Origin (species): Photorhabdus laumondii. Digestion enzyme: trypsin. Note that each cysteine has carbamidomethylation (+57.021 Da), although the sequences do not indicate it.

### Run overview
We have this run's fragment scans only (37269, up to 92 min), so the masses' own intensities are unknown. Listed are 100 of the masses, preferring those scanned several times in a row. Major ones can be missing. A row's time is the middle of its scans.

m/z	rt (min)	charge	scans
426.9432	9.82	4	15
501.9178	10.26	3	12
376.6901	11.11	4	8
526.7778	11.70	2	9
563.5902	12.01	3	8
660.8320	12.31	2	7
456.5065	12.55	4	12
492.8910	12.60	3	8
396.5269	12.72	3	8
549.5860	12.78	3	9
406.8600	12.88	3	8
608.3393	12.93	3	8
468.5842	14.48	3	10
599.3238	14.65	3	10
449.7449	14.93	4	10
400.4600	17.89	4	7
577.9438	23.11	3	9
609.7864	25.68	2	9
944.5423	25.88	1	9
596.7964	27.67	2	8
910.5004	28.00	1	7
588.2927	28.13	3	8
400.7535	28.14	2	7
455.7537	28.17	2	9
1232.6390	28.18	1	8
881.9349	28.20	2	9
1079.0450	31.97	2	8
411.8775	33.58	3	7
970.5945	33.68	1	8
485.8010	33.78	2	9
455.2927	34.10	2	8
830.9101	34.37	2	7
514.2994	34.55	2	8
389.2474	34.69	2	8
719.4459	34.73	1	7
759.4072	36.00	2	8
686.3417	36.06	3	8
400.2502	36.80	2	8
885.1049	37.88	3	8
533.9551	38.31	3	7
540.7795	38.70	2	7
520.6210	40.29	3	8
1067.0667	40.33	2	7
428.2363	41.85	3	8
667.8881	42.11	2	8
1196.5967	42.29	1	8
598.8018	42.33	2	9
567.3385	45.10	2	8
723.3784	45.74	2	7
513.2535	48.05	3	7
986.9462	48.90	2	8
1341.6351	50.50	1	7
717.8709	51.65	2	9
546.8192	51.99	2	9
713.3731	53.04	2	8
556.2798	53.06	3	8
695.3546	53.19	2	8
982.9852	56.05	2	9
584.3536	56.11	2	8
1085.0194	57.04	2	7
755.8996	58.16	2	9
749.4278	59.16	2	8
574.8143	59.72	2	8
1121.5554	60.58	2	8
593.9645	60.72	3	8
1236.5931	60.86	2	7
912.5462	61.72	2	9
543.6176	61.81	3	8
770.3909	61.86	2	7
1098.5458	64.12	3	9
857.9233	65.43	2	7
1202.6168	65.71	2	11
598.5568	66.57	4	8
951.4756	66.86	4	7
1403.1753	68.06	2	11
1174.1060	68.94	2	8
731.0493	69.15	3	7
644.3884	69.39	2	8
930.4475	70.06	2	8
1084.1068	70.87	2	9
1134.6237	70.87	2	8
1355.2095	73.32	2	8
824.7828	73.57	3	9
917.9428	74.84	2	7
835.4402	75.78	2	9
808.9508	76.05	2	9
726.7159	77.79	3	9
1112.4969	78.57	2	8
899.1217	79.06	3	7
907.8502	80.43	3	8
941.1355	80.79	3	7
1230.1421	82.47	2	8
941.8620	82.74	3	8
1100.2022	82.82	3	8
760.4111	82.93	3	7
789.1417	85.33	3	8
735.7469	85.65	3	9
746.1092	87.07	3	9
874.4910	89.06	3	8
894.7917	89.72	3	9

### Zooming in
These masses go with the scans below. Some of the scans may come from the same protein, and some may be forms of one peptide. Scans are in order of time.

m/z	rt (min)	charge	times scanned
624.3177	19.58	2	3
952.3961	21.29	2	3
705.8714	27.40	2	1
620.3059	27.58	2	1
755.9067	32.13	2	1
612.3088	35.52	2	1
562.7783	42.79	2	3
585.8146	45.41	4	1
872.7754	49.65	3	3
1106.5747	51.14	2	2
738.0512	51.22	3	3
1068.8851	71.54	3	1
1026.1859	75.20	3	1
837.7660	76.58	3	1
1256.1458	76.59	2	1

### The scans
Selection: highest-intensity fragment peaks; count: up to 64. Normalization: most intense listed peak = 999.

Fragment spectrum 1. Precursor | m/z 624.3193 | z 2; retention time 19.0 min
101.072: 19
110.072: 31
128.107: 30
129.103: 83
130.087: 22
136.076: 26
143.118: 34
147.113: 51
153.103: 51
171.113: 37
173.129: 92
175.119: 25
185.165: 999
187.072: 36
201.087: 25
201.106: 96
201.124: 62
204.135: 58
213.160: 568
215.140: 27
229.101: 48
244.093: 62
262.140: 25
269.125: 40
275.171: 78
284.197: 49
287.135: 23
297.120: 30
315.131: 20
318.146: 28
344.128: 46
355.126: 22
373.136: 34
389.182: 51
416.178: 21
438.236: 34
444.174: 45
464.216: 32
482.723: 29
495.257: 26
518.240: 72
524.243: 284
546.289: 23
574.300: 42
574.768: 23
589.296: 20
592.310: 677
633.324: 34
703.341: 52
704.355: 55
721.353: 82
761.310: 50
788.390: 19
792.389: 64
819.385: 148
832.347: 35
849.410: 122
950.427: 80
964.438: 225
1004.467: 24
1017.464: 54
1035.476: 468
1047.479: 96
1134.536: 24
Shortlist:
1) LVADGAEPGYAGK	0.99
From: Ketol-acid reductoisomerase (NADP(+)) (ilvC, Q7MYK9)
Peak assignments: {"y_1": 147.113, "y_2": 204.135, "y_3": 275.171, "y_4": 438.236, "y_5": 495.257, "y_6": 592.310, "y_7": 721.353, "y_8": 792.389, "y_9": 849.410, "y_10": 964.438, "y_10^2": 482.723, "y_11": 1035.476, "y_11^2": 518.240, "y_12": 1134.536, "b_2": 213.160, "b_3": 284.197, "y_1-H2O": 129.103, "y_1-NH3": 130.087, "y_7-H2O": 703.341, "y_11-H2O": 1017.464, "a_2": 185.165, "internal VA-CO": 143.118, "internal VA": 171.113, "internal AD": 187.072, "internal AE": 201.087, "internal ADG": 244.093, "internal ADGA": 315.131, "internal PGY": 318.146, "internal DGAE": 373.136, "internal PGYA": 389.182, "Y immonium": 136.076}

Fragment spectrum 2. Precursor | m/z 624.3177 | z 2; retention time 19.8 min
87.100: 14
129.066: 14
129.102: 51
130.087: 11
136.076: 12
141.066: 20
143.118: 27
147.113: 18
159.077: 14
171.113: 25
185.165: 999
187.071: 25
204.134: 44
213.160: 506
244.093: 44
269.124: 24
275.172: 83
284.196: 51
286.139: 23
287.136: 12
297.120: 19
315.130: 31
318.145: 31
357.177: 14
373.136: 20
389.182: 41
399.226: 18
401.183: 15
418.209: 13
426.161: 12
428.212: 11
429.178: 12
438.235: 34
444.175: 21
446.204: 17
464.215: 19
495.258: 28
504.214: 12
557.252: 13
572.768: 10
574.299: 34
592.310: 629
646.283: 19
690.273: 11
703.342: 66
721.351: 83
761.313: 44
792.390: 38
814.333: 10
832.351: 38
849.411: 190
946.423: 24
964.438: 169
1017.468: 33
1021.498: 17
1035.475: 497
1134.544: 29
Same precursor as scan 1. Recurring here: that scan's y_5, y_6, y_7, y_8, y_9, y_10, y_11 and y_12.
Shortlist:
1) LVADGAEPGYAGK	0.99
From: Ketol-acid reductoisomerase (NADP(+)) (ilvC, Q7MYK9)
Peak assignments: {"y_1": 147.113, "y_2": 204.134, "y_3": 275.172, "y_4": 438.235, "y_5": 495.258, "y_6": 592.310, "y_7": 721.351, "y_8": 792.390, "y_9": 849.411, "y_10": 964.438, "y_11": 1035.475, "y_12": 1134.544, "b_2": 213.160, "b_3": 284.196, "b_4": 399.226, "y_1-H2O": 129.102, "y_1-NH3": 130.087, "y_7-H2O": 703.342, "y_10-H2O": 946.423, "y_11-H2O": 1017.468, "a_2": 185.165, "internal GA": 129.066, "internal VA-CO": 143.118, "internal AD-CO": 159.077, "internal VA": 171.113, "internal AD": 187.071, "internal ADG": 244.093, "internal VAD": 286.139, "internal ADGA": 315.130, "internal PGY": 318.145, "internal DGAE": 373.136, "internal PGYA": 389.182, "internal PGYAG": 446.204, "Y immonium": 136.076}

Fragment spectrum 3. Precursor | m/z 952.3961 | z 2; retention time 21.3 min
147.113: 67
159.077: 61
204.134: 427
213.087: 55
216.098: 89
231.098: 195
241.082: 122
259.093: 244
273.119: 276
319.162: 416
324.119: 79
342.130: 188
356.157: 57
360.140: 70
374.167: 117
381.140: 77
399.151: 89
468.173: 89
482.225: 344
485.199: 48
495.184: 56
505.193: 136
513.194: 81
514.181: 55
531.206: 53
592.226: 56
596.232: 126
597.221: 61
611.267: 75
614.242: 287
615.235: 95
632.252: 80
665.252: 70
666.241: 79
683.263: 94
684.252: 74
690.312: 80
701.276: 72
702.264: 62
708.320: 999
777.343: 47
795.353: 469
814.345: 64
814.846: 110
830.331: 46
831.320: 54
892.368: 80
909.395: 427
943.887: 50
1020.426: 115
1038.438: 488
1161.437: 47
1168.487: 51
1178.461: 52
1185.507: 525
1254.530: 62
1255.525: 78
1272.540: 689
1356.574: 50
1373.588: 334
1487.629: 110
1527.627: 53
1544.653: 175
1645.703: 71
Shortlist:
1) EETGNTSFENSPEYDGK	0.99
From: Ketol-acid reductoisomerase (NADP(+)) (ilvC, Q7MYK9)
Peak assignments: {"y_1": 147.113, "y_2": 204.134, "y_3": 319.162, "y_4": 482.225, "y_5": 611.267, "y_6": 708.320, "y_7": 795.353, "y_8": 909.395, "y_9": 1038.438, "y_10": 1185.507, "y_11": 1272.540, "y_12": 1373.588, "y_13": 1487.629, "y_14": 1544.653, "y_15": 1645.703, "b_2": 259.093, "b_3": 360.140, "b_5": 531.206, "b_6": 632.252, "y_6-H2O": 690.312, "y_7-H2O": 777.343, "y_8-NH3": 892.368, "y_9-H2O": 1020.426, "y_10-NH3": 1168.487, "y_11-H2O": 1254.530, "y_14-NH3": 1527.627, "y_15-H2O^2": 814.345, "y_15-NH3^2": 814.846, "b_2-H2O": 241.082, "b_3-H2O": 342.130, "b_4-H2O": 399.151, "b_5-H2O": 513.194, "b_5-NH3": 514.181, "b_6-H2O": 614.242, "b_7-H2O": 701.276, "b_7-NH3": 702.264, "b_11-H2O": 1178.461, "a_2": 231.098, "p-NH3^2": 943.887, "internal TG": 159.077, "internal NT": 216.098, "internal TGN": 273.119, "internal TGNT": 374.167, "internal PEYD": 505.193, "b_6-H2O M+1": 615.235, "y_11-H2O M+1": 1255.525}

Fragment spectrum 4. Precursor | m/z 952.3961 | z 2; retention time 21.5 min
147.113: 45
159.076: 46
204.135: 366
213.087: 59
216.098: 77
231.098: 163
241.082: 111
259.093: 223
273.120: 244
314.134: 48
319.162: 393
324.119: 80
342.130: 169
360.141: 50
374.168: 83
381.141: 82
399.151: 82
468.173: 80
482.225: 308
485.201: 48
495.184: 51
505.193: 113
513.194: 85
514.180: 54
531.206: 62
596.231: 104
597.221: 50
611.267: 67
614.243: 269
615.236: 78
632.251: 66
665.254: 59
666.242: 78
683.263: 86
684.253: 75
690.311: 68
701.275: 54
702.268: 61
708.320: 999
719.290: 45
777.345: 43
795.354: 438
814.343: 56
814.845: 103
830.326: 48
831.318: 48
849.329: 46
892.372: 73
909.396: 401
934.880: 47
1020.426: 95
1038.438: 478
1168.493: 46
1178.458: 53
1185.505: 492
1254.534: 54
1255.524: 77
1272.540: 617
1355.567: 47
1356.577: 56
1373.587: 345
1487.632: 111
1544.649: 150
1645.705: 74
Same precursor as scan 3 and at about the same time. Shared peaks include scan 3's y_8, y_9, y_10, y_11, y_12, y_13, y_14 and y_15.
Shortlist:
1) EETGNTSFENSPEYDGK	0.99
From: Ketol-acid reductoisomerase (NADP(+)) (ilvC, Q7MYK9)
Peak assignments: {"y_1": 147.113, "y_2": 204.135, "y_3": 319.162, "y_4": 482.225, "y_5": 611.267, "y_6": 708.320, "y_7": 795.354, "y_8": 909.396, "y_9": 1038.438, "y_10": 1185.505, "y_11": 1272.540, "y_12": 1373.587, "y_13": 1487.632, "y_14": 1544.649, "y_15": 1645.705, "b_2": 259.093, "b_3": 360.141, "b_5": 531.206, "b_6": 632.251, "b_7": 719.290, "y_6-H2O": 690.311, "y_7-H2O": 777.345, "y_8-NH3": 892.372, "y_9-H2O": 1020.426, "y_11-H2O": 1254.534, "y_12-H2O": 1355.567, "y_15-H2O^2": 814.343, "y_15-NH3^2": 814.845, "b_2-H2O": 241.082, "b_3-H2O": 342.130, "b_4-H2O": 399.151, "b_5-H2O": 513.194, "b_5-NH3": 514.180, "b_6-H2O": 614.243, "b_7-H2O": 701.275, "b_8-NH3": 849.329, "b_11-H2O": 1178.458, "a_2": 231.098, "internal TG": 159.076, "internal NT": 216.098, "internal TGN": 273.120, "internal SPE": 314.134, "internal TGNT": 374.168, "internal PEYD": 505.193, "b_6-H2O M+1": 615.236, "y_11-H2O M+1": 1255.524, "y_12-H2O M+1": 1356.577}

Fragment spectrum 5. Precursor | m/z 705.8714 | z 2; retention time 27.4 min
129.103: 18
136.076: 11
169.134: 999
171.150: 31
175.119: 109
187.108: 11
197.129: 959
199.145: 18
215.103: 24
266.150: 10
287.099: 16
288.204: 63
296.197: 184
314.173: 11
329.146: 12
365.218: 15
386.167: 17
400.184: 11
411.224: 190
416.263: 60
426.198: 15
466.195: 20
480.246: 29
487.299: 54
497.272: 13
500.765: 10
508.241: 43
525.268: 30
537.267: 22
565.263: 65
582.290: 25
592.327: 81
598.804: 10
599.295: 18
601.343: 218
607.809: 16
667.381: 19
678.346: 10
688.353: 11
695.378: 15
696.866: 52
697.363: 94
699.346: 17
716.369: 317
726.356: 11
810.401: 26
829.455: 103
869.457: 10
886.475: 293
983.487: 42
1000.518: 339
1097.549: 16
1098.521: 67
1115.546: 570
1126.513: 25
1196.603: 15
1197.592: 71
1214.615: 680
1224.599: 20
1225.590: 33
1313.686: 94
Shortlist:
1) PVVDNGIDNAQLR	0.99
From: Ketol-acid reductoisomerase (NADP(+)) (ilvC, Q7MYK9)
Peak assignments: {"y_1": 175.119, "y_2": 288.204, "y_3": 416.263, "y_4": 487.299, "y_5": 601.343, "y_6": 716.369, "y_7": 829.455, "y_8": 886.475, "y_9": 1000.518, "y_9^2": 500.765, "y_10": 1115.546, "y_11": 1214.615, "y_11^2": 607.809, "y_12": 1313.686, "b_2": 197.129, "b_3": 296.197, "b_4": 411.224, "b_5": 525.268, "b_6": 582.290, "b_7": 695.378, "b_8": 810.401, "y_6-NH3": 699.346, "y_8-NH3": 869.457, "y_9-NH3": 983.487, "y_10-NH3": 1098.521, "y_11-H2O": 1196.603, "y_11-NH3": 1197.592, "y_11-H2O^2": 598.804, "y_11-NH3^2": 599.295, "b_5-NH3": 508.241, "b_6-NH3": 565.263, "b_7-NH3": 678.346, "a_2": 169.134, "a_5": 497.272, "a_7": 667.381, "p-H2O^2": 696.866, "p-NH3^2": 697.363, "internal VV-CO": 171.150, "internal VD-CO": 187.108, "internal VV": 199.145, "internal VD": 215.103, "internal DNG": 287.099, "internal VVD": 314.173, "internal VDN": 329.146, "internal VDNG": 386.167, "internal DNGI": 400.184}

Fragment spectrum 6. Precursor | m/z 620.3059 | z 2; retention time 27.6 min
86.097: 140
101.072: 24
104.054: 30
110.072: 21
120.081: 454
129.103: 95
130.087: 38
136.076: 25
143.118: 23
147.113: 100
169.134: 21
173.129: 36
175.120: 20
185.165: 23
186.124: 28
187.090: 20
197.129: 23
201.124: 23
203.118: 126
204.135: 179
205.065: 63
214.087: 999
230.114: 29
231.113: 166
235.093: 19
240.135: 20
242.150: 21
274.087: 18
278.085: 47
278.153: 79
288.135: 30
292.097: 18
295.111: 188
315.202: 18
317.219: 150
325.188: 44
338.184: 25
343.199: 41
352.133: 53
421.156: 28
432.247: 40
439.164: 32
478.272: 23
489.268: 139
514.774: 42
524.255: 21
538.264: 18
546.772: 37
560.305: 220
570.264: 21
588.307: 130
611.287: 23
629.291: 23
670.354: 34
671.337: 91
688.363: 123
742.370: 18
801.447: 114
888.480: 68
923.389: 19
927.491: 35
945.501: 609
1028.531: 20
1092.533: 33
Shortlist:
1) FM[Oxidation]GSLQAGDLGK	0.99
From: Ketol-acid reductoisomerase (NADP(+)) (ilvC, Q7MYK9)
Peak assignments: {"y_1": 147.113, "y_2": 204.135, "y_3": 317.219, "y_4": 432.247, "y_5": 489.268, "y_6": 560.305, "y_7": 688.363, "y_8": 801.447, "y_9": 888.480, "y_10": 945.501, "y_11": 1092.533, "y_11^2": 546.772, "b_2": 295.111, "b_3": 352.133, "b_4": 439.164, "b_9": 923.389, "y_1-H2O": 129.103, "y_1-NH3": 130.087, "y_2-H2O": 186.124, "y_7-H2O": 670.354, "y_7-NH3": 671.337, "y_10-H2O": 927.491, "y_11-CH4SO": 1028.531, "y_11-CH4SO^2": 514.774, "y_11-NH3^2": 538.264, "b_2-CH4SO": 231.113, "b_3-CH4SO": 288.135, "b_4-H2O": 421.156, "p-CH4SO^2": 588.307, "internal SL-CO": 173.129, "internal SL": 201.124, "internal M[Oxidation]G": 205.065, "internal LQ": 242.150, "internal M[Oxidation]GS-H2O": 274.087, "internal M[Oxidation]GS": 292.097, "L/I immonium": 86.097, "Q immonium": 101.072, "M immonium": 104.054, "F immonium": 120.081}

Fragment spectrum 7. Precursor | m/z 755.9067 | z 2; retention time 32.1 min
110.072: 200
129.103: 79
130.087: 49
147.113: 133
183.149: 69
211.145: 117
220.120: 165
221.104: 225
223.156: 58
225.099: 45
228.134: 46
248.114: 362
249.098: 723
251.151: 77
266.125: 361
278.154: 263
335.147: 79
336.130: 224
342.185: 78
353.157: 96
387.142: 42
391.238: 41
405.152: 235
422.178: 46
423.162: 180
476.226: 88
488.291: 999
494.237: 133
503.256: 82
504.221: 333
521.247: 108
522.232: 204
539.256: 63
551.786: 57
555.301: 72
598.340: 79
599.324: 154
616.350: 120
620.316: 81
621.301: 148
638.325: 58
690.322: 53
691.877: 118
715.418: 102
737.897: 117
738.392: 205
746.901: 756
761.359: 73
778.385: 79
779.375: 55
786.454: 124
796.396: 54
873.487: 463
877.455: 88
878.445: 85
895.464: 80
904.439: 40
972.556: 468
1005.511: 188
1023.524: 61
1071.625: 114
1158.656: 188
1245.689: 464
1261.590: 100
Shortlist:
1) QHSSVVSAVQPLMK	0.99
From: Ketol-acid reductoisomerase (NADP(+)) (ilvC, Q7MYK9)
Peak assignments: {"y_1": 147.113, "y_2": 278.154, "y_3": 391.238, "y_4": 488.291, "y_5": 616.350, "y_6": 715.418, "y_7": 786.454, "y_8": 873.487, "y_9": 972.556, "y_10": 1071.625, "y_11": 1158.656, "y_12": 1245.689, "y_13^2": 691.877, "b_2": 266.125, "b_3": 353.157, "b_5": 539.256, "b_6": 638.325, "b_8": 796.396, "b_9": 895.464, "b_10": 1023.524, "y_1-H2O": 129.103, "y_1-NH3": 130.087, "y_5-NH3": 599.324, "b_2-H2O": 248.114, "b_2-NH3": 249.098, "b_3-H2O": 335.147, "b_3-NH3": 336.130, "b_4-H2O": 422.178, "b_4-NH3": 423.162, "b_5-H2O": 521.247, "b_5-NH3": 522.232, "b_6-H2O": 620.316, "b_6-NH3": 621.301, "b_8-H2O": 778.385, "b_8-NH3": 779.375, "b_9-H2O": 877.455, "b_9-NH3": 878.445, "b_10-H2O": 1005.511, "b_10-H2O^2": 503.256, "b_11-H2O^2": 551.786, "p-H2O^2": 746.901, "internal PL-CO": 183.149, "internal PL": 211.145, "internal HS": 225.099, "internal VQ": 228.134, "internal PLM": 342.185, "H immonium": 110.072}

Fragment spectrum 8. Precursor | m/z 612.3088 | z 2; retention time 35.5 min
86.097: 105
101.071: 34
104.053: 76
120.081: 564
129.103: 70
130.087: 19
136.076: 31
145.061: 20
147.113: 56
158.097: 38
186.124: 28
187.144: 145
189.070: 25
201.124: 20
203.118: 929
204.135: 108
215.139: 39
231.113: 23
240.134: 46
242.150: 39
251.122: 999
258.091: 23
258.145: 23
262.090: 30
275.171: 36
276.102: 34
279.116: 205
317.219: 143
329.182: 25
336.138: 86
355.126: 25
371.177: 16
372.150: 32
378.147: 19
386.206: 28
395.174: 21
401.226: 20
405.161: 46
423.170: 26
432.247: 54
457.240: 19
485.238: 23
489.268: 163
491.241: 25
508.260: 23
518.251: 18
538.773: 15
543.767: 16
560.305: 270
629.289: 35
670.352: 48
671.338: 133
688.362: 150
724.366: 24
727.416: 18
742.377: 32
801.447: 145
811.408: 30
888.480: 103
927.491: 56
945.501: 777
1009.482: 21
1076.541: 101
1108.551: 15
Relative to scan 6, this peptide measures about 15.99 Da lighter. The peaks in common include scan 6's y_3, y_4, y_5, y_6, y_7, y_8, y_9 and y_10. Moved by the same mass, divided by the ion's charge: scan 6's b_2 to 279.116, b_3 to 336.138, b_4 to 423.170, y_11 to 1076.541, y_11^2 to 538.773.
Shortlist:
1) FMGSLQAGDLGK	0.99
From: Ketol-acid reductoisomerase (NADP(+)) (ilvC, Q7MYK9)
Peak assignments: {"y_1": 147.113, "y_2": 204.135, "y_3": 317.219, "y_4": 432.247, "y_5": 489.268, "y_6": 560.305, "y_7": 688.362, "y_8": 801.447, "y_8^2": 401.226, "y_9": 888.480, "y_10": 945.501, "y_11": 1076.541, "y_11^2": 538.773, "b_2": 279.116, "b_3": 336.138, "b_4": 423.170, "y_1-H2O": 129.103, "y_1-NH3": 130.087, "y_2-H2O": 186.124, "y_7-H2O": 670.352, "y_7-NH3": 671.338, "y_10-H2O": 927.491, "b_4-H2O": 405.161, "a_2": 251.122, "a_4": 395.174, "internal GS": 145.061, "internal MG": 189.070, "internal SL": 201.124, "internal GSL-H2O": 240.134, "internal LQ": 242.150, "internal MGS-H2O": 258.091, "internal GSL": 258.145, "internal MGS": 276.102, "internal SLQ": 329.182, "internal QAGD": 372.150, "internal GSLQ": 386.206, "L/I immonium": 86.097, "Q immonium": 101.071, "M immonium": 104.053, "F immonium": 120.081}

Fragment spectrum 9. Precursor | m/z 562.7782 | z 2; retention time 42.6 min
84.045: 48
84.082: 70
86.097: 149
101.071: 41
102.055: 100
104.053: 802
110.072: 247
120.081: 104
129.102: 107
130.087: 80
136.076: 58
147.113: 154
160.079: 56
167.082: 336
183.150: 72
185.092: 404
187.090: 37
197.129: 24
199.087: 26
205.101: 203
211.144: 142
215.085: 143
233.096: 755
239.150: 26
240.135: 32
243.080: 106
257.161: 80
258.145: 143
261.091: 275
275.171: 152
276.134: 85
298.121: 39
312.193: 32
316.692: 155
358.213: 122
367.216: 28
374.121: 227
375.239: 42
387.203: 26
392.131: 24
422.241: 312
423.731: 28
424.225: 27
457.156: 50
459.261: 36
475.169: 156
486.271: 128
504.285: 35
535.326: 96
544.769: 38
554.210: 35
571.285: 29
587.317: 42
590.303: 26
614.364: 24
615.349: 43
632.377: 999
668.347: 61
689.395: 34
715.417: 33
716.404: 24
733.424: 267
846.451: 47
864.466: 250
Shortlist:
1) EMMTPLFQK	0.99
From: Ketol-acid reductoisomerase (NADP(+)) (ilvC, Q7MYK9)
Peak assignments: {"y_1": 147.113, "y_2": 275.171, "y_3": 422.241, "y_4": 535.326, "y_5": 632.377, "y_5^2": 316.692, "y_6": 733.424, "y_6^2": 367.216, "y_7": 864.466, "b_2": 261.091, "b_3": 392.131, "y_1-H2O": 129.102, "y_1-NH3": 130.087, "y_2-H2O": 257.161, "y_2-NH3": 258.145, "y_5-NH3": 615.349, "y_6-H2O": 715.417, "y_6-NH3": 716.404, "y_6-H2O^2": 358.213, "y_7-H2O": 846.451, "y_7-H2O^2": 423.731, "y_7-NH3^2": 424.225, "b_2-H2O": 243.080, "b_3-H2O": 374.121, "b_4-H2O": 475.169, "a_1": 102.055, "a_2": 233.096, "internal PL-CO": 183.150, "internal PL": 211.144, "internal FQ": 276.134, "internal TPL": 312.193, "internal TPLF": 459.261, "internal PLFQ": 486.271, "E-H2O immonium": 84.045, "K-NH3 immonium": 84.082, "L/I immonium": 86.097, "Q immonium": 101.071, "M immonium": 104.053, "F immonium": 120.081}

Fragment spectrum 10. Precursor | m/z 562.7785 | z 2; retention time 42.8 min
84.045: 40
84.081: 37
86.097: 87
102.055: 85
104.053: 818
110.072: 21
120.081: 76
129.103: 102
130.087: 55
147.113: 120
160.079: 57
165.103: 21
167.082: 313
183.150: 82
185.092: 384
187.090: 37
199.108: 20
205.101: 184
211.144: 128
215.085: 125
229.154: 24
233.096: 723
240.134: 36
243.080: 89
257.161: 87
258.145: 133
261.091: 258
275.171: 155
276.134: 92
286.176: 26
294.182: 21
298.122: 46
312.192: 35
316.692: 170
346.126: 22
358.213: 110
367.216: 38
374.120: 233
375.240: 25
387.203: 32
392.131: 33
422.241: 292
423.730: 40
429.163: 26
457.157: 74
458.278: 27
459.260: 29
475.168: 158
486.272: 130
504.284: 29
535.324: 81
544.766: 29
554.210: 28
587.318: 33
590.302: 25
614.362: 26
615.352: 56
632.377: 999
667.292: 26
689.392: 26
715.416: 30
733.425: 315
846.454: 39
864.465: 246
Same precursor as scan 9 and at about the same time. Shared peaks include scan 9's y_2, y_3, y_4, y_5, y_5^2, y_6, y_6^2 and y_7.
Shortlist:
1) EMMTPLFQK	0.99
From: Ketol-acid reductoisomerase (NADP(+)) (ilvC, Q7MYK9)
Peak assignments: {"y_1": 147.113, "y_2": 275.171, "y_3": 422.241, "y_4": 535.324, "y_5": 632.377, "y_5^2": 316.692, "y_6": 733.425, "y_6^2": 367.216, "y_7": 864.465, "b_2": 261.091, "b_3": 392.131, "y_1-H2O": 129.103, "y_1-NH3": 130.087, "y_2-H2O": 257.161, "y_2-NH3": 258.145, "y_5-NH3": 615.352, "y_6-H2O": 715.416, "y_6-H2O^2": 358.213, "y_7-H2O": 846.454, "y_7-H2O^2": 423.730, "b_2-H2O": 243.080, "b_3-H2O": 374.120, "b_4-H2O": 475.168, "a_1": 102.055, "a_2": 233.096, "internal PL-CO": 183.150, "internal TP": 199.108, "internal PL": 211.144, "internal FQ": 276.134, "internal TPL-H2O": 294.182, "internal TPL": 312.192, "internal TPLF": 459.260, "internal PLFQ": 486.272, "E-H2O immonium": 84.045, "K-NH3 immonium": 84.081, "L/I immonium": 86.097, "M immonium": 104.053, "F immonium": 120.081}

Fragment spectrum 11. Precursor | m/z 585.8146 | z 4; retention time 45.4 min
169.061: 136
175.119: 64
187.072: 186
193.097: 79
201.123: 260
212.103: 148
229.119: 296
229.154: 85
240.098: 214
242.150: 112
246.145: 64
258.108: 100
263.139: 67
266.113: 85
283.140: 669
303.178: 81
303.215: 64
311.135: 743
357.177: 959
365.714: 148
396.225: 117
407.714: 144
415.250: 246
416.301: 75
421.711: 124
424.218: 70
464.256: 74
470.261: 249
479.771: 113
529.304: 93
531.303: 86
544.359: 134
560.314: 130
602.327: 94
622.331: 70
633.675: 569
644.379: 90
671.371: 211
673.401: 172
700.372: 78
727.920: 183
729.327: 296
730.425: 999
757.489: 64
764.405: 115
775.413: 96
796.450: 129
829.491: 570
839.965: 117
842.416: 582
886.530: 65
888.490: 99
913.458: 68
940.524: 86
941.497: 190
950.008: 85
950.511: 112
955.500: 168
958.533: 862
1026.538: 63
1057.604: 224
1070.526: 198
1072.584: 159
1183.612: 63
Shortlist:
1) EGAALGYSHGLNIVEVGEQIRK	0.99
From: Ketol-acid reductoisomerase (NADP(+)) (ilvC, Q7MYK9)
Peak assignments: {"y_2": 303.215, "y_3": 416.301, "y_4": 544.359, "y_5": 673.401, "y_6": 730.425, "y_6^2": 365.714, "y_7": 829.491, "y_7^2": 415.250, "y_8": 958.533, "y_8^2": 479.771, "y_9": 1057.604, "y_9^2": 529.304, "y_13^2": 727.920, "y_14^2": 796.450, "y_14^3": 531.303, "y_15^2": 839.965, "y_15^3": 560.314, "y_17^2": 950.008, "y_17^3": 633.675, "y_18^3": 671.371, "b_2": 187.072, "b_3": 258.108, "y_8-H2O": 940.524, "b_2-H2O": 169.061, "b_3-H2O": 240.098, "b_4-H2O": 311.135, "b_5-H2O": 424.218, "internal VE-CO": 201.123, "internal VE": 229.119, "internal QI": 242.150, "y_17^2 M+1": 950.511}

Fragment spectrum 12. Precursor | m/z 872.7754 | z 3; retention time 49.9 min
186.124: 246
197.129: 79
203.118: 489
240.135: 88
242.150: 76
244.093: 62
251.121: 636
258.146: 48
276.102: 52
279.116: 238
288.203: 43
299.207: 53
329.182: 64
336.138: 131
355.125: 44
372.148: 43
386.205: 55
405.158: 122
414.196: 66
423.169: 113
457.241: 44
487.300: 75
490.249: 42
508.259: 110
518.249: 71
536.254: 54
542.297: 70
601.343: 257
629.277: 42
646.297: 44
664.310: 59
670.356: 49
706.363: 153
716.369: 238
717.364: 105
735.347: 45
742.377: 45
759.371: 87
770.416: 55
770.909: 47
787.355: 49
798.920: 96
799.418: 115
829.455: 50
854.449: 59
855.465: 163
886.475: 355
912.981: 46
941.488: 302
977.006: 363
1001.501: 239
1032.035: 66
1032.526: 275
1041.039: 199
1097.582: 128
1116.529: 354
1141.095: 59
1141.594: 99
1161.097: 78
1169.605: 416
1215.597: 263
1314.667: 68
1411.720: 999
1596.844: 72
Compared with scan 5, the neutral mass is about 1205.58 Da heavier. The peaks in common include scan 5's y_2, y_4, y_5, y_6, y_7 and y_8.
Shortlist:
1) FMGSLQAGDLGKPVVDN[Deamidated]GIDNAQLR	0.99
From: Ketol-acid reductoisomerase (NADP(+)) (ilvC, Q7MYK9)
Peak assignments: {"y_2": 288.203, "y_4": 487.300, "y_5": 601.343, "y_6": 716.369, "y_7": 829.455, "y_8": 886.475, "y_9": 1001.501, "y_10": 1116.529, "y_11": 1215.597, "y_12": 1314.667, "y_13": 1411.720, "y_13^2": 706.363, "y_14^2": 770.416, "y_15": 1596.844, "y_15^2": 798.920, "y_16^2": 855.465, "y_17^2": 912.981, "y_18^2": 941.488, "y_19^2": 977.006, "y_20^2": 1041.039, "y_21^2": 1097.582, "y_22^2": 1141.095, "y_23^2": 1169.605, "b_2": 279.116, "b_3": 336.138, "b_4": 423.169, "b_5": 536.254, "b_6": 664.310, "b_7": 735.347, "y_20-H2O^2": 1032.035, "y_20-NH3^2": 1032.526, "y_23-NH3^2": 1161.097, "b_4-H2O": 405.158, "b_5-H2O": 518.249, "b_6-H2O": 646.297, "a_2": 251.121, "a_5": 508.259, "internal GK": 186.124, "internal PV": 197.129, "internal GSL-H2O": 240.135, "internal LQ": 242.150, "internal AGD": 244.093, "internal GSL": 258.146, "internal MGS": 276.102, "internal LGK": 299.207, "internal SLQ": 329.182, "internal QAGD": 372.148, "internal GSLQ": 386.205, "internal IDNA": 414.196, "y_6 M+1": 717.364, "y_14^2 M+1": 770.909, "y_15^2 M+1": 799.418, "y_22^2 M+1": 1141.594}

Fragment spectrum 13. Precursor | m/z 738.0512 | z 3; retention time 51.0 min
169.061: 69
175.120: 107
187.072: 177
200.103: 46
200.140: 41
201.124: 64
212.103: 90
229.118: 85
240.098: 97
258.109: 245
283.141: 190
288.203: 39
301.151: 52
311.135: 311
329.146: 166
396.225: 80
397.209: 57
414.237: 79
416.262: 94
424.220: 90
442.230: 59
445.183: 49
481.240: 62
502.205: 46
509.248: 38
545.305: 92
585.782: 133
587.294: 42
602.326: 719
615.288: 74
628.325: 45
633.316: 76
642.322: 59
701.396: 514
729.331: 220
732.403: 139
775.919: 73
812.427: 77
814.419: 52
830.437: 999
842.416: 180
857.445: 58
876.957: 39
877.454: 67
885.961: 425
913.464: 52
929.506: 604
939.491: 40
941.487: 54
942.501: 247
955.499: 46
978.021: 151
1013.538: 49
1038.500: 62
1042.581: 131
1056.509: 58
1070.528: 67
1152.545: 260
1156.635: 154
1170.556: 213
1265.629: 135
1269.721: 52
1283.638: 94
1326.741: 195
Compared with scan 11, the neutral mass is about 128.10 Da lighter. The peaks in common include that scan's b_2 and b_3. Moved by the same mass: scan 11's y_2 to 175.120 (y_1 here), y_3 to 288.203 (y_2 here), y_4 to 416.262 (y_3 here), y_5 to 545.305 (y_4 here), y_6 to 602.326 (y_5 here).
Shortlist:
1) EGAALGYSHGLNIVEVGEQIR	0.99
From: Ketol-acid reductoisomerase (NADP(+)) (ilvC, Q7MYK9)
Peak assignments: {"y_1": 175.120, "y_2": 288.203, "y_3": 416.262, "y_4": 545.305, "y_5": 602.326, "y_6": 701.396, "y_7": 830.437, "y_8": 929.506, "y_9": 1042.581, "y_10": 1156.635, "y_11": 1269.721, "y_12": 1326.741, "y_13^2": 732.403, "y_14^2": 775.919, "y_15^2": 857.445, "y_16^2": 885.961, "y_17^2": 942.501, "y_18^2": 978.021, "y_19^2": 1013.538, "b_2": 187.072, "b_3": 258.109, "b_4": 329.146, "b_5": 442.230, "b_11": 1056.509, "b_12": 1170.556, "b_12^2": 585.782, "b_13": 1283.638, "b_13^2": 642.322, "y_7-H2O": 812.427, "y_16-H2O^2": 876.957, "y_16-NH3^2": 877.454, "b_2-H2O": 169.061, "b_3-H2O": 240.098, "b_4-H2O": 311.135, "b_5-H2O": 424.220, "b_6-H2O": 481.240, "b_11-H2O": 1038.500, "b_12-H2O": 1152.545, "b_13-H2O": 1265.629, "b_13-H2O^2": 633.316, "a_4": 301.151, "a_5": 414.237, "internal GAA": 200.103, "internal VE-CO": 201.124, "internal VE": 229.118, "internal GYSH": 445.183}

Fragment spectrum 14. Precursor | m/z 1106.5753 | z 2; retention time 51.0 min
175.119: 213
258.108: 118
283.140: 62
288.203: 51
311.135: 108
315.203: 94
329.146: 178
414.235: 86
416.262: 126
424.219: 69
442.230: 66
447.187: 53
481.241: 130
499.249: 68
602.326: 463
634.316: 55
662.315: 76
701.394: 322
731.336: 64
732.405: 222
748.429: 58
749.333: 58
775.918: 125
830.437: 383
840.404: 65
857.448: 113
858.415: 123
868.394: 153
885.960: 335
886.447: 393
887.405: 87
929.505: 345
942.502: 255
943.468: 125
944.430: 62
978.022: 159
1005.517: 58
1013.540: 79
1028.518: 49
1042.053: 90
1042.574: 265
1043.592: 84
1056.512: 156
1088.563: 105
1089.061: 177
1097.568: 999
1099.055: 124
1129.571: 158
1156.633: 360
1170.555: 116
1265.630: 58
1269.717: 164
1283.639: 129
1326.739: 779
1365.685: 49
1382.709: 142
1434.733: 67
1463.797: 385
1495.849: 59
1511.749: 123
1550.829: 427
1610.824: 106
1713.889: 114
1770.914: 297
Same neutral mass as scan 13, at another charge and at about the same time. Shared peaks include scan 13's y_12, y_13^2, y_14^2, y_15^2, y_16^2, y_17^2, y_18^2 and y_19^2.
Shortlist:
1) EGAALGYSHGLNIVEVGEQIR	0.99
From: Ketol-acid reductoisomerase (NADP(+)) (ilvC, Q7MYK9)
Peak assignments: {"y_1": 175.119, "y_2": 288.203, "y_3": 416.262, "y_5": 602.326, "y_6": 701.394, "y_7": 830.437, "y_8": 929.505, "y_10": 1156.633, "y_11": 1269.717, "y_12": 1326.739, "y_13": 1463.797, "y_13^2": 732.405, "y_14": 1550.829, "y_14^2": 775.918, "y_15": 1713.889, "y_15^2": 857.448, "y_16": 1770.914, "y_16^2": 885.960, "y_17^2": 942.502, "y_18^2": 978.022, "y_19^2": 1013.540, "y_20^2": 1042.053, "b_3": 258.108, "b_4": 329.146, "b_5": 442.230, "b_6": 499.249, "b_7": 662.315, "b_11": 1056.512, "b_12": 1170.555, "b_13": 1283.639, "b_14": 1382.709, "b_15": 1511.749, "b_16": 1610.824, "b_4-H2O": 311.135, "b_5-H2O": 424.219, "b_6-H2O": 481.241, "b_8-H2O": 731.336, "b_9-H2O": 868.394, "b_13-H2O": 1265.630, "b_14-NH3": 1365.685, "a_5": 414.235, "a_7": 634.316, "a_11": 1028.518, "p-H2O^2": 1097.568}

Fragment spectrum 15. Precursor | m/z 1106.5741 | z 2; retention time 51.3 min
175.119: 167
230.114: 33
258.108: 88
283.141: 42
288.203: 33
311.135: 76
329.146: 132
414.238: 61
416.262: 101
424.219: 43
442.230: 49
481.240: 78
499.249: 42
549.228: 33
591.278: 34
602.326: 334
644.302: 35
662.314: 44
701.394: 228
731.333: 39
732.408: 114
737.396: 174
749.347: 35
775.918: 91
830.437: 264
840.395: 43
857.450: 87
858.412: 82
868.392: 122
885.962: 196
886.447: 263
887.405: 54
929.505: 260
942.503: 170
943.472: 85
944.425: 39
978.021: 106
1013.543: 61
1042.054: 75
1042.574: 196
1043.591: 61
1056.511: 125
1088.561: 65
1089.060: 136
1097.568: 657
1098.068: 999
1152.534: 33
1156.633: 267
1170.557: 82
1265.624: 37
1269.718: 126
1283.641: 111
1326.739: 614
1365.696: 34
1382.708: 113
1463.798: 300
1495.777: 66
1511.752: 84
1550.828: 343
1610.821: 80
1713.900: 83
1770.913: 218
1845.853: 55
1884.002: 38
Same neutral mass as scan 13, in a different charge state and at about the same time. Recurring here: that scan's y_12, y_13^2, y_14^2, y_15^2, y_16^2, y_17^2, y_18^2 and y_19^2.
Shortlist:
1) EGAALGYSHGLNIVEVGEQIR	0.99
From: Ketol-acid reductoisomerase (NADP(+)) (ilvC, Q7MYK9)
Peak assignments: {"y_1": 175.119, "y_2": 288.203, "y_3": 416.262, "y_5": 602.326, "y_6": 701.394, "y_7": 830.437, "y_8": 929.505, "y_10": 1156.633, "y_11": 1269.718, "y_12": 1326.739, "y_13": 1463.798, "y_13^2": 732.408, "y_14": 1550.828, "y_14^2": 775.918, "y_15": 1713.900, "y_15^2": 857.450, "y_16": 1770.913, "y_16^2": 885.962, "y_17": 1884.002, "y_17^2": 942.503, "y_18^2": 978.021, "y_19^2": 1013.543, "y_20^2": 1042.054, "b_3": 258.108, "b_4": 329.146, "b_5": 442.230, "b_6": 499.249, "b_7": 662.314, "b_8": 749.347, "b_11": 1056.511, "b_12": 1170.557, "b_13": 1283.641, "b_14": 1382.708, "b_15": 1511.752, "b_16": 1610.821, "b_4-H2O": 311.135, "b_5-H2O": 424.219, "b_6-H2O": 481.240, "b_7-H2O": 644.302, "b_8-H2O": 731.333, "b_9-H2O": 868.392, "b_12-H2O": 1152.534, "b_13-H2O": 1265.624, "a_3": 230.114, "a_5": 414.238, "p-H2O^2": 1097.568, "p-NH3^2": 1098.068}

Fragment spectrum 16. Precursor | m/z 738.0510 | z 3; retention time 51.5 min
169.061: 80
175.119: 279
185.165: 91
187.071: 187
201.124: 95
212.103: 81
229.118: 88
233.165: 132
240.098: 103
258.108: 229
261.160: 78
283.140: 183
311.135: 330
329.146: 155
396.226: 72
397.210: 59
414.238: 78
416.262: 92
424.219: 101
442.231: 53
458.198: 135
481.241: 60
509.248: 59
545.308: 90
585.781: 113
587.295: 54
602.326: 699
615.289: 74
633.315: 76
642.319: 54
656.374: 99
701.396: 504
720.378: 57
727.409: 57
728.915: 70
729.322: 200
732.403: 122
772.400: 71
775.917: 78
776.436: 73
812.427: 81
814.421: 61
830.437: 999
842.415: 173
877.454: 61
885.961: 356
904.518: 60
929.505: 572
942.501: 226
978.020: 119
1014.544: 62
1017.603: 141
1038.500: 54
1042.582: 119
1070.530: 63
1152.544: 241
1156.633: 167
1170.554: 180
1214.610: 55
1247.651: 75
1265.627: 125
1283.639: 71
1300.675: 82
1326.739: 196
Same precursor as scan 13. Shared peaks include scan 13's y_9, y_10, y_12, y_13^2, y_14^2, y_16^2, y_17^2 and y_18^2.
Shortlist:
1) EGAALGYSHGLNIVEVGEQIR	0.99
From: Ketol-acid reductoisomerase (NADP(+)) (ilvC, Q7MYK9)
Peak assignments: {"y_1": 175.119, "y_3": 416.262, "y_4": 545.308, "y_5": 602.326, "y_6": 701.396, "y_7": 830.437, "y_8": 929.505, "y_9": 1042.582, "y_10": 1156.633, "y_12": 1326.739, "y_13^2": 732.403, "y_14^2": 775.917, "y_16^2": 885.961, "y_17^2": 942.501, "y_18^2": 978.020, "b_2": 187.071, "b_3": 258.108, "b_4": 329.146, "b_5": 442.231, "b_12": 1170.554, "b_12^2": 585.781, "b_13": 1283.639, "b_13^2": 642.319, "y_7-H2O": 812.427, "y_16-NH3^2": 877.454, "b_2-H2O": 169.061, "b_3-H2O": 240.098, "b_4-H2O": 311.135, "b_5-H2O": 424.219, "b_6-H2O": 481.241, "b_11-H2O": 1038.500, "b_12-H2O": 1152.544, "b_13-H2O": 1265.627, "b_13-H2O^2": 633.315, "a_5": 414.238, "internal VE-CO": 201.124, "internal VE": 229.118}

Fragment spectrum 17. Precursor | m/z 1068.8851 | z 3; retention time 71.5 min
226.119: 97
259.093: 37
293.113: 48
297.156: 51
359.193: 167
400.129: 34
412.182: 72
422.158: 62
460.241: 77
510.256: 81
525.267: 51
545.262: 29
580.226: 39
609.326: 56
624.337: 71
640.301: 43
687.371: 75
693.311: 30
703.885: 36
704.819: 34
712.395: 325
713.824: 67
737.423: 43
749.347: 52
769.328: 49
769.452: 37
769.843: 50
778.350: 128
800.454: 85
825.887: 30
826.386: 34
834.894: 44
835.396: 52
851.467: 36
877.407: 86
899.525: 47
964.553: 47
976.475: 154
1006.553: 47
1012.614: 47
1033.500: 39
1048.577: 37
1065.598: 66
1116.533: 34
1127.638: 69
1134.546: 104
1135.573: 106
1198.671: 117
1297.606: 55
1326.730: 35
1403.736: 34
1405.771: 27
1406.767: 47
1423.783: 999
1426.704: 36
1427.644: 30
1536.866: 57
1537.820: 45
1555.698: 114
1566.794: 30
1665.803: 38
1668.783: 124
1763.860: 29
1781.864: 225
Shortlist:
1) KATEN[Deamidated]GFQVGTYEELIPQADLVINLTPDK	0.95
From: Ketol-acid reductoisomerase (NADP(+)) (ilvC, Q7MYK9)
Peak assignments: {"y_3": 359.193, "y_4": 460.241, "y_6": 687.371, "y_7": 800.454, "y_8": 899.525, "y_9": 1012.614, "y_10": 1127.638, "y_11": 1198.671, "y_12": 1326.730, "y_13": 1423.783, "y_13^2": 712.395, "y_14": 1536.866, "b_5": 545.262, "b_7": 749.347, "b_8": 877.407, "b_9": 976.475, "b_10": 1033.500, "b_11": 1134.546, "b_12": 1297.606, "b_13^2": 713.824, "b_14": 1555.698, "b_14^2": 778.350, "b_15": 1668.783, "b_15^2": 834.894, "b_16": 1781.864, "y_13-H2O": 1405.771, "y_13-NH3": 1406.767, "y_13-NH3^2": 703.885, "b_11-H2O": 1116.533, "b_12-H2O^2": 640.301, "b_13-H2O^2": 704.819, "b_14-NH3^2": 769.843, "b_15-H2O^2": 825.887, "b_15-NH3^2": 826.386, "b_16-H2O": 1763.860, "internal PQ": 226.119, "internal EE": 259.093, "internal YE": 293.113, "internal PQA": 297.156, "internal PQAD": 412.182, "internal YEE": 422.158, "internal PQADL": 525.267, "internal PQADLV": 624.337, "b_15^2 M+1": 835.396}

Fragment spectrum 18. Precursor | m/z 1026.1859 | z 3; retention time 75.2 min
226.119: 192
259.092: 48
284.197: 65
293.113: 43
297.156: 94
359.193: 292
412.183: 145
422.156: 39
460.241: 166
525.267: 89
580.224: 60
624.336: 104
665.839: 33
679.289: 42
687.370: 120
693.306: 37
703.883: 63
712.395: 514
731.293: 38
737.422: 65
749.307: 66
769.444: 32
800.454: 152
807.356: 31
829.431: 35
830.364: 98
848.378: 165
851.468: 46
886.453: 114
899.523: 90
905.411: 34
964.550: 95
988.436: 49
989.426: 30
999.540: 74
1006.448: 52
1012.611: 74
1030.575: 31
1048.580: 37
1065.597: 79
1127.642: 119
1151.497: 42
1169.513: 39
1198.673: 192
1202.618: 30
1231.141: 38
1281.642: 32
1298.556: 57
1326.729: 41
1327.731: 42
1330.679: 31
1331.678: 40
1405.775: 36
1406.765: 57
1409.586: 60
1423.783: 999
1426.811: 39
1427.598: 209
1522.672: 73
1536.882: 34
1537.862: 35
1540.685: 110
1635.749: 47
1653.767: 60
Against scan 17, the neutral mass is about 128.10 Da lighter. Recurring here: scan 17's y_7, y_8, y_9, y_10, y_11, y_12, y_13 and y_13^2. Moved by the same mass: scan 17's b_8 to 749.307 (b_7 here), b_9 to 848.378 (b_8 here), b_11 to 1006.448 (b_10 here), b_12 to 1169.513 (b_11 here), b_14 to 1427.598 (b_13 here).
Shortlist:
1) ATEN[Deamidated]GFQVGTYEELIPQADLVINLTPDK	0.95
From: Ketol-acid reductoisomerase (NADP(+)) (ilvC, Q7MYK9)
Peak assignments: {"y_3": 359.193, "y_4": 460.241, "y_6": 687.370, "y_7": 800.454, "y_8": 899.523, "y_9": 1012.611, "y_10": 1127.642, "y_11": 1198.673, "y_12": 1326.729, "y_13": 1423.783, "y_13^2": 712.395, "b_7": 749.307, "b_8": 848.378, "b_10": 1006.448, "b_11": 1169.513, "b_12": 1298.556, "b_13": 1427.598, "b_14": 1540.685, "b_15": 1653.767, "y_13-H2O": 1405.775, "y_13-NH3": 1406.765, "y_13-NH3^2": 703.883, "b_8-H2O": 830.364, "b_10-H2O": 988.436, "b_10-NH3": 989.426, "b_11-H2O": 1151.497, "b_13-H2O": 1409.586, "b_14-H2O": 1522.672, "b_15-H2O": 1635.749, "internal PQ": 226.119, "internal EE": 259.092, "internal YE": 293.113, "internal PQA": 297.156, "internal PQAD": 412.183, "internal YEE": 422.156, "internal PQADL": 525.267, "internal PQADLV": 624.336, "y_12 M+1": 1327.731}

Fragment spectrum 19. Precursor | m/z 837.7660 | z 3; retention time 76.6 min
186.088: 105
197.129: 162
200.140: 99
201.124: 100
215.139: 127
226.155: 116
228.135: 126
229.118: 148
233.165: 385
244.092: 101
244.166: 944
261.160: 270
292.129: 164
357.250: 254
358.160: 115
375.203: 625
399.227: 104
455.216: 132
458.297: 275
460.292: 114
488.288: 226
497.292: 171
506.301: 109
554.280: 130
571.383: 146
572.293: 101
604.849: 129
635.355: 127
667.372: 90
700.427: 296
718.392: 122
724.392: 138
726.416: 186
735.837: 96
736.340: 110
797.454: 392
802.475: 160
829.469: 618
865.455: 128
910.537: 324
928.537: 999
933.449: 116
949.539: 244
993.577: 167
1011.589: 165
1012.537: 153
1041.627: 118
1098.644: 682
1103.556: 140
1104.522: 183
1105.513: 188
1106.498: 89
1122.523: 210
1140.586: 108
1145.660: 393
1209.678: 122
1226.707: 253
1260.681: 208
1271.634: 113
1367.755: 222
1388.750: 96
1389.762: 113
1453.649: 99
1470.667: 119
Shortlist:
1) FLNLFNDGNSYQGIVEEITLPK	0.99
From: Phage major tail tube protein (GPY51_16895, A0A6L9JQV4)
Peak assignments: {"y_2": 244.166, "y_3": 357.250, "y_4": 458.297, "y_5": 571.383, "y_6": 700.427, "y_7": 829.469, "y_8": 928.537, "y_9": 1041.627, "y_10": 1098.644, "y_11": 1226.707, "y_12": 1389.762, "b_2": 261.160, "b_3": 375.203, "b_4": 488.288, "b_5": 635.355, "b_10": 1122.523, "b_13": 1470.667, "y_2-H2O": 226.155, "y_11-NH3": 1209.678, "y_11-H2O^2": 604.849, "b_10-H2O": 1104.522, "b_13-NH3": 1453.649, "a_2": 233.165, "a_4": 460.292, "internal QG": 186.088, "internal IT-H2O": 197.129, "internal LN-CO": 200.140, "internal VE-CO": 201.124, "internal IT": 215.139, "internal LN": 228.135, "internal VE": 229.118, "internal YQ": 292.129, "internal VEE": 358.160, "internal GIVE": 399.227, "b_10-H2O M+1": 1105.513, "b_10-H2O M+2": 1106.498}

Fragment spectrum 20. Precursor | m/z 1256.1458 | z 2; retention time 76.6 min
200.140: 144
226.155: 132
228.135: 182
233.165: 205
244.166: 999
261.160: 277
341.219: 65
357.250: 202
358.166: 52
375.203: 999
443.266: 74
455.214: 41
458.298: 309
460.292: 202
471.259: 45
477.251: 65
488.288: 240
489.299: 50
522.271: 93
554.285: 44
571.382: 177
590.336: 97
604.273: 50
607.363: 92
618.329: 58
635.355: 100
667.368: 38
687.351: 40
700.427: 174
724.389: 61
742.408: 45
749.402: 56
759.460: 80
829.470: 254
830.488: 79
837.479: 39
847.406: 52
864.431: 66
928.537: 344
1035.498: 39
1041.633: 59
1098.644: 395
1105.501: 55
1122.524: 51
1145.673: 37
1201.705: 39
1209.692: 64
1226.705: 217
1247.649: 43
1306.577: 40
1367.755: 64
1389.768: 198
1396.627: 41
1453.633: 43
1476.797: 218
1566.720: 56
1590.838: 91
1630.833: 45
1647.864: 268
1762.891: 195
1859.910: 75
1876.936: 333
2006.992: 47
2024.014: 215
Same neutral mass as scan 19, at another charge and at about the same time. The peaks in common include scan 19's y_4, y_5, y_6, y_7, y_8, y_10, y_11 and y_12.
Shortlist:
1) FLNLFNDGNSYQGIVEEITLPK	0.99
From: Phage major tail tube protein (GPY51_16895, A0A6L9JQV4)
Peak assignments: {"y_2": 244.166, "y_3": 357.250, "y_4": 458.298, "y_5": 571.382, "y_6": 700.427, "y_7": 829.470, "y_8": 928.537, "y_10": 1098.644, "y_11": 1226.705, "y_12": 1389.768, "y_13": 1476.797, "y_14": 1590.838, "y_15": 1647.864, "y_16": 1762.891, "y_17": 1876.936, "y_18": 2024.014, "b_2": 261.160, "b_3": 375.203, "b_4": 488.288, "b_5": 635.355, "b_6": 749.402, "b_7": 864.431, "b_9": 1035.498, "b_10": 1122.524, "y_2-H2O": 226.155, "y_15-NH3": 1630.833, "y_17-NH3": 1859.910, "y_18-NH3": 2006.992, "b_4-NH3": 471.259, "b_5-NH3": 618.329, "b_7-NH3": 847.406, "b_10-NH3": 1105.501, "b_12-NH3": 1396.627, "b_13-NH3": 1453.633, "b_14-NH3": 1566.720, "a_2": 233.165, "a_4": 460.292, "a_5": 607.363, "internal LN-CO": 200.140, "internal LN": 228.135, "internal LNL": 341.219, "internal VEE": 358.166, "b_4 M+1": 489.299}

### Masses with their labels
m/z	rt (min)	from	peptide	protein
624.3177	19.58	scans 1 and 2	LVADGAEPGYAGK	ilvC
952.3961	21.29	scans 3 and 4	EETGNTSFENSPEYDGK	ilvC
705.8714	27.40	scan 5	PVVDNGIDNAQLR	ilvC
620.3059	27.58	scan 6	FM[Oxidation]GSLQAGDLGK	ilvC
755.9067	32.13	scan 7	QHSSVVSAVQPLMK	ilvC
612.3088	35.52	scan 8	FMGSLQAGDLGK	ilvC
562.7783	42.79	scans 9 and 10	EMMTPLFQK	ilvC
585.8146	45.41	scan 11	EGAALGYSHGLNIVEVGEQIRK	ilvC
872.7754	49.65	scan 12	FMGSLQAGDLGKPVVDN[Deamidated]GIDNAQLR	ilvC
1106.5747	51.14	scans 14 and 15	EGAALGYSHGLNIVEVGEQIR	ilvC
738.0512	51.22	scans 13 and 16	EGAALGYSHGLNIVEVGEQIR	ilvC
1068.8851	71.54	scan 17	KATEN[Deamidated]GFQVGTYEELIPQADLVINLTPDK	ilvC
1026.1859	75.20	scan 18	ATEN[Deamidated]GFQVGTYEELIPQADLVINLTPDK	ilvC
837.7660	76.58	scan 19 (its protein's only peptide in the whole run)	FLNLFNDGNSYQGIVEEITLPK	Phage major tail tube protein (A0A6L9JQV4) (rests on one peptide)
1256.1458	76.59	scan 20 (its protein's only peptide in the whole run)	FLNLFNDGNSYQGIVEEITLPK	Phage major tail tube protein (A0A6L9JQV4) (rests on one peptide)

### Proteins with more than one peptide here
- Scans 1, 2, 3, 4, 5, 6, 7, 8, 9, 10, 11, 12, 13, 14, 15, 16, 17 and 18: 11 peptides of Ketol-acid reductoisomerase (NADP(+)) (ilvC, Q7MYK9). These scans cover residues 81-145, 240-252, 294-302, 332-348 and 436-460 of its 492 residues.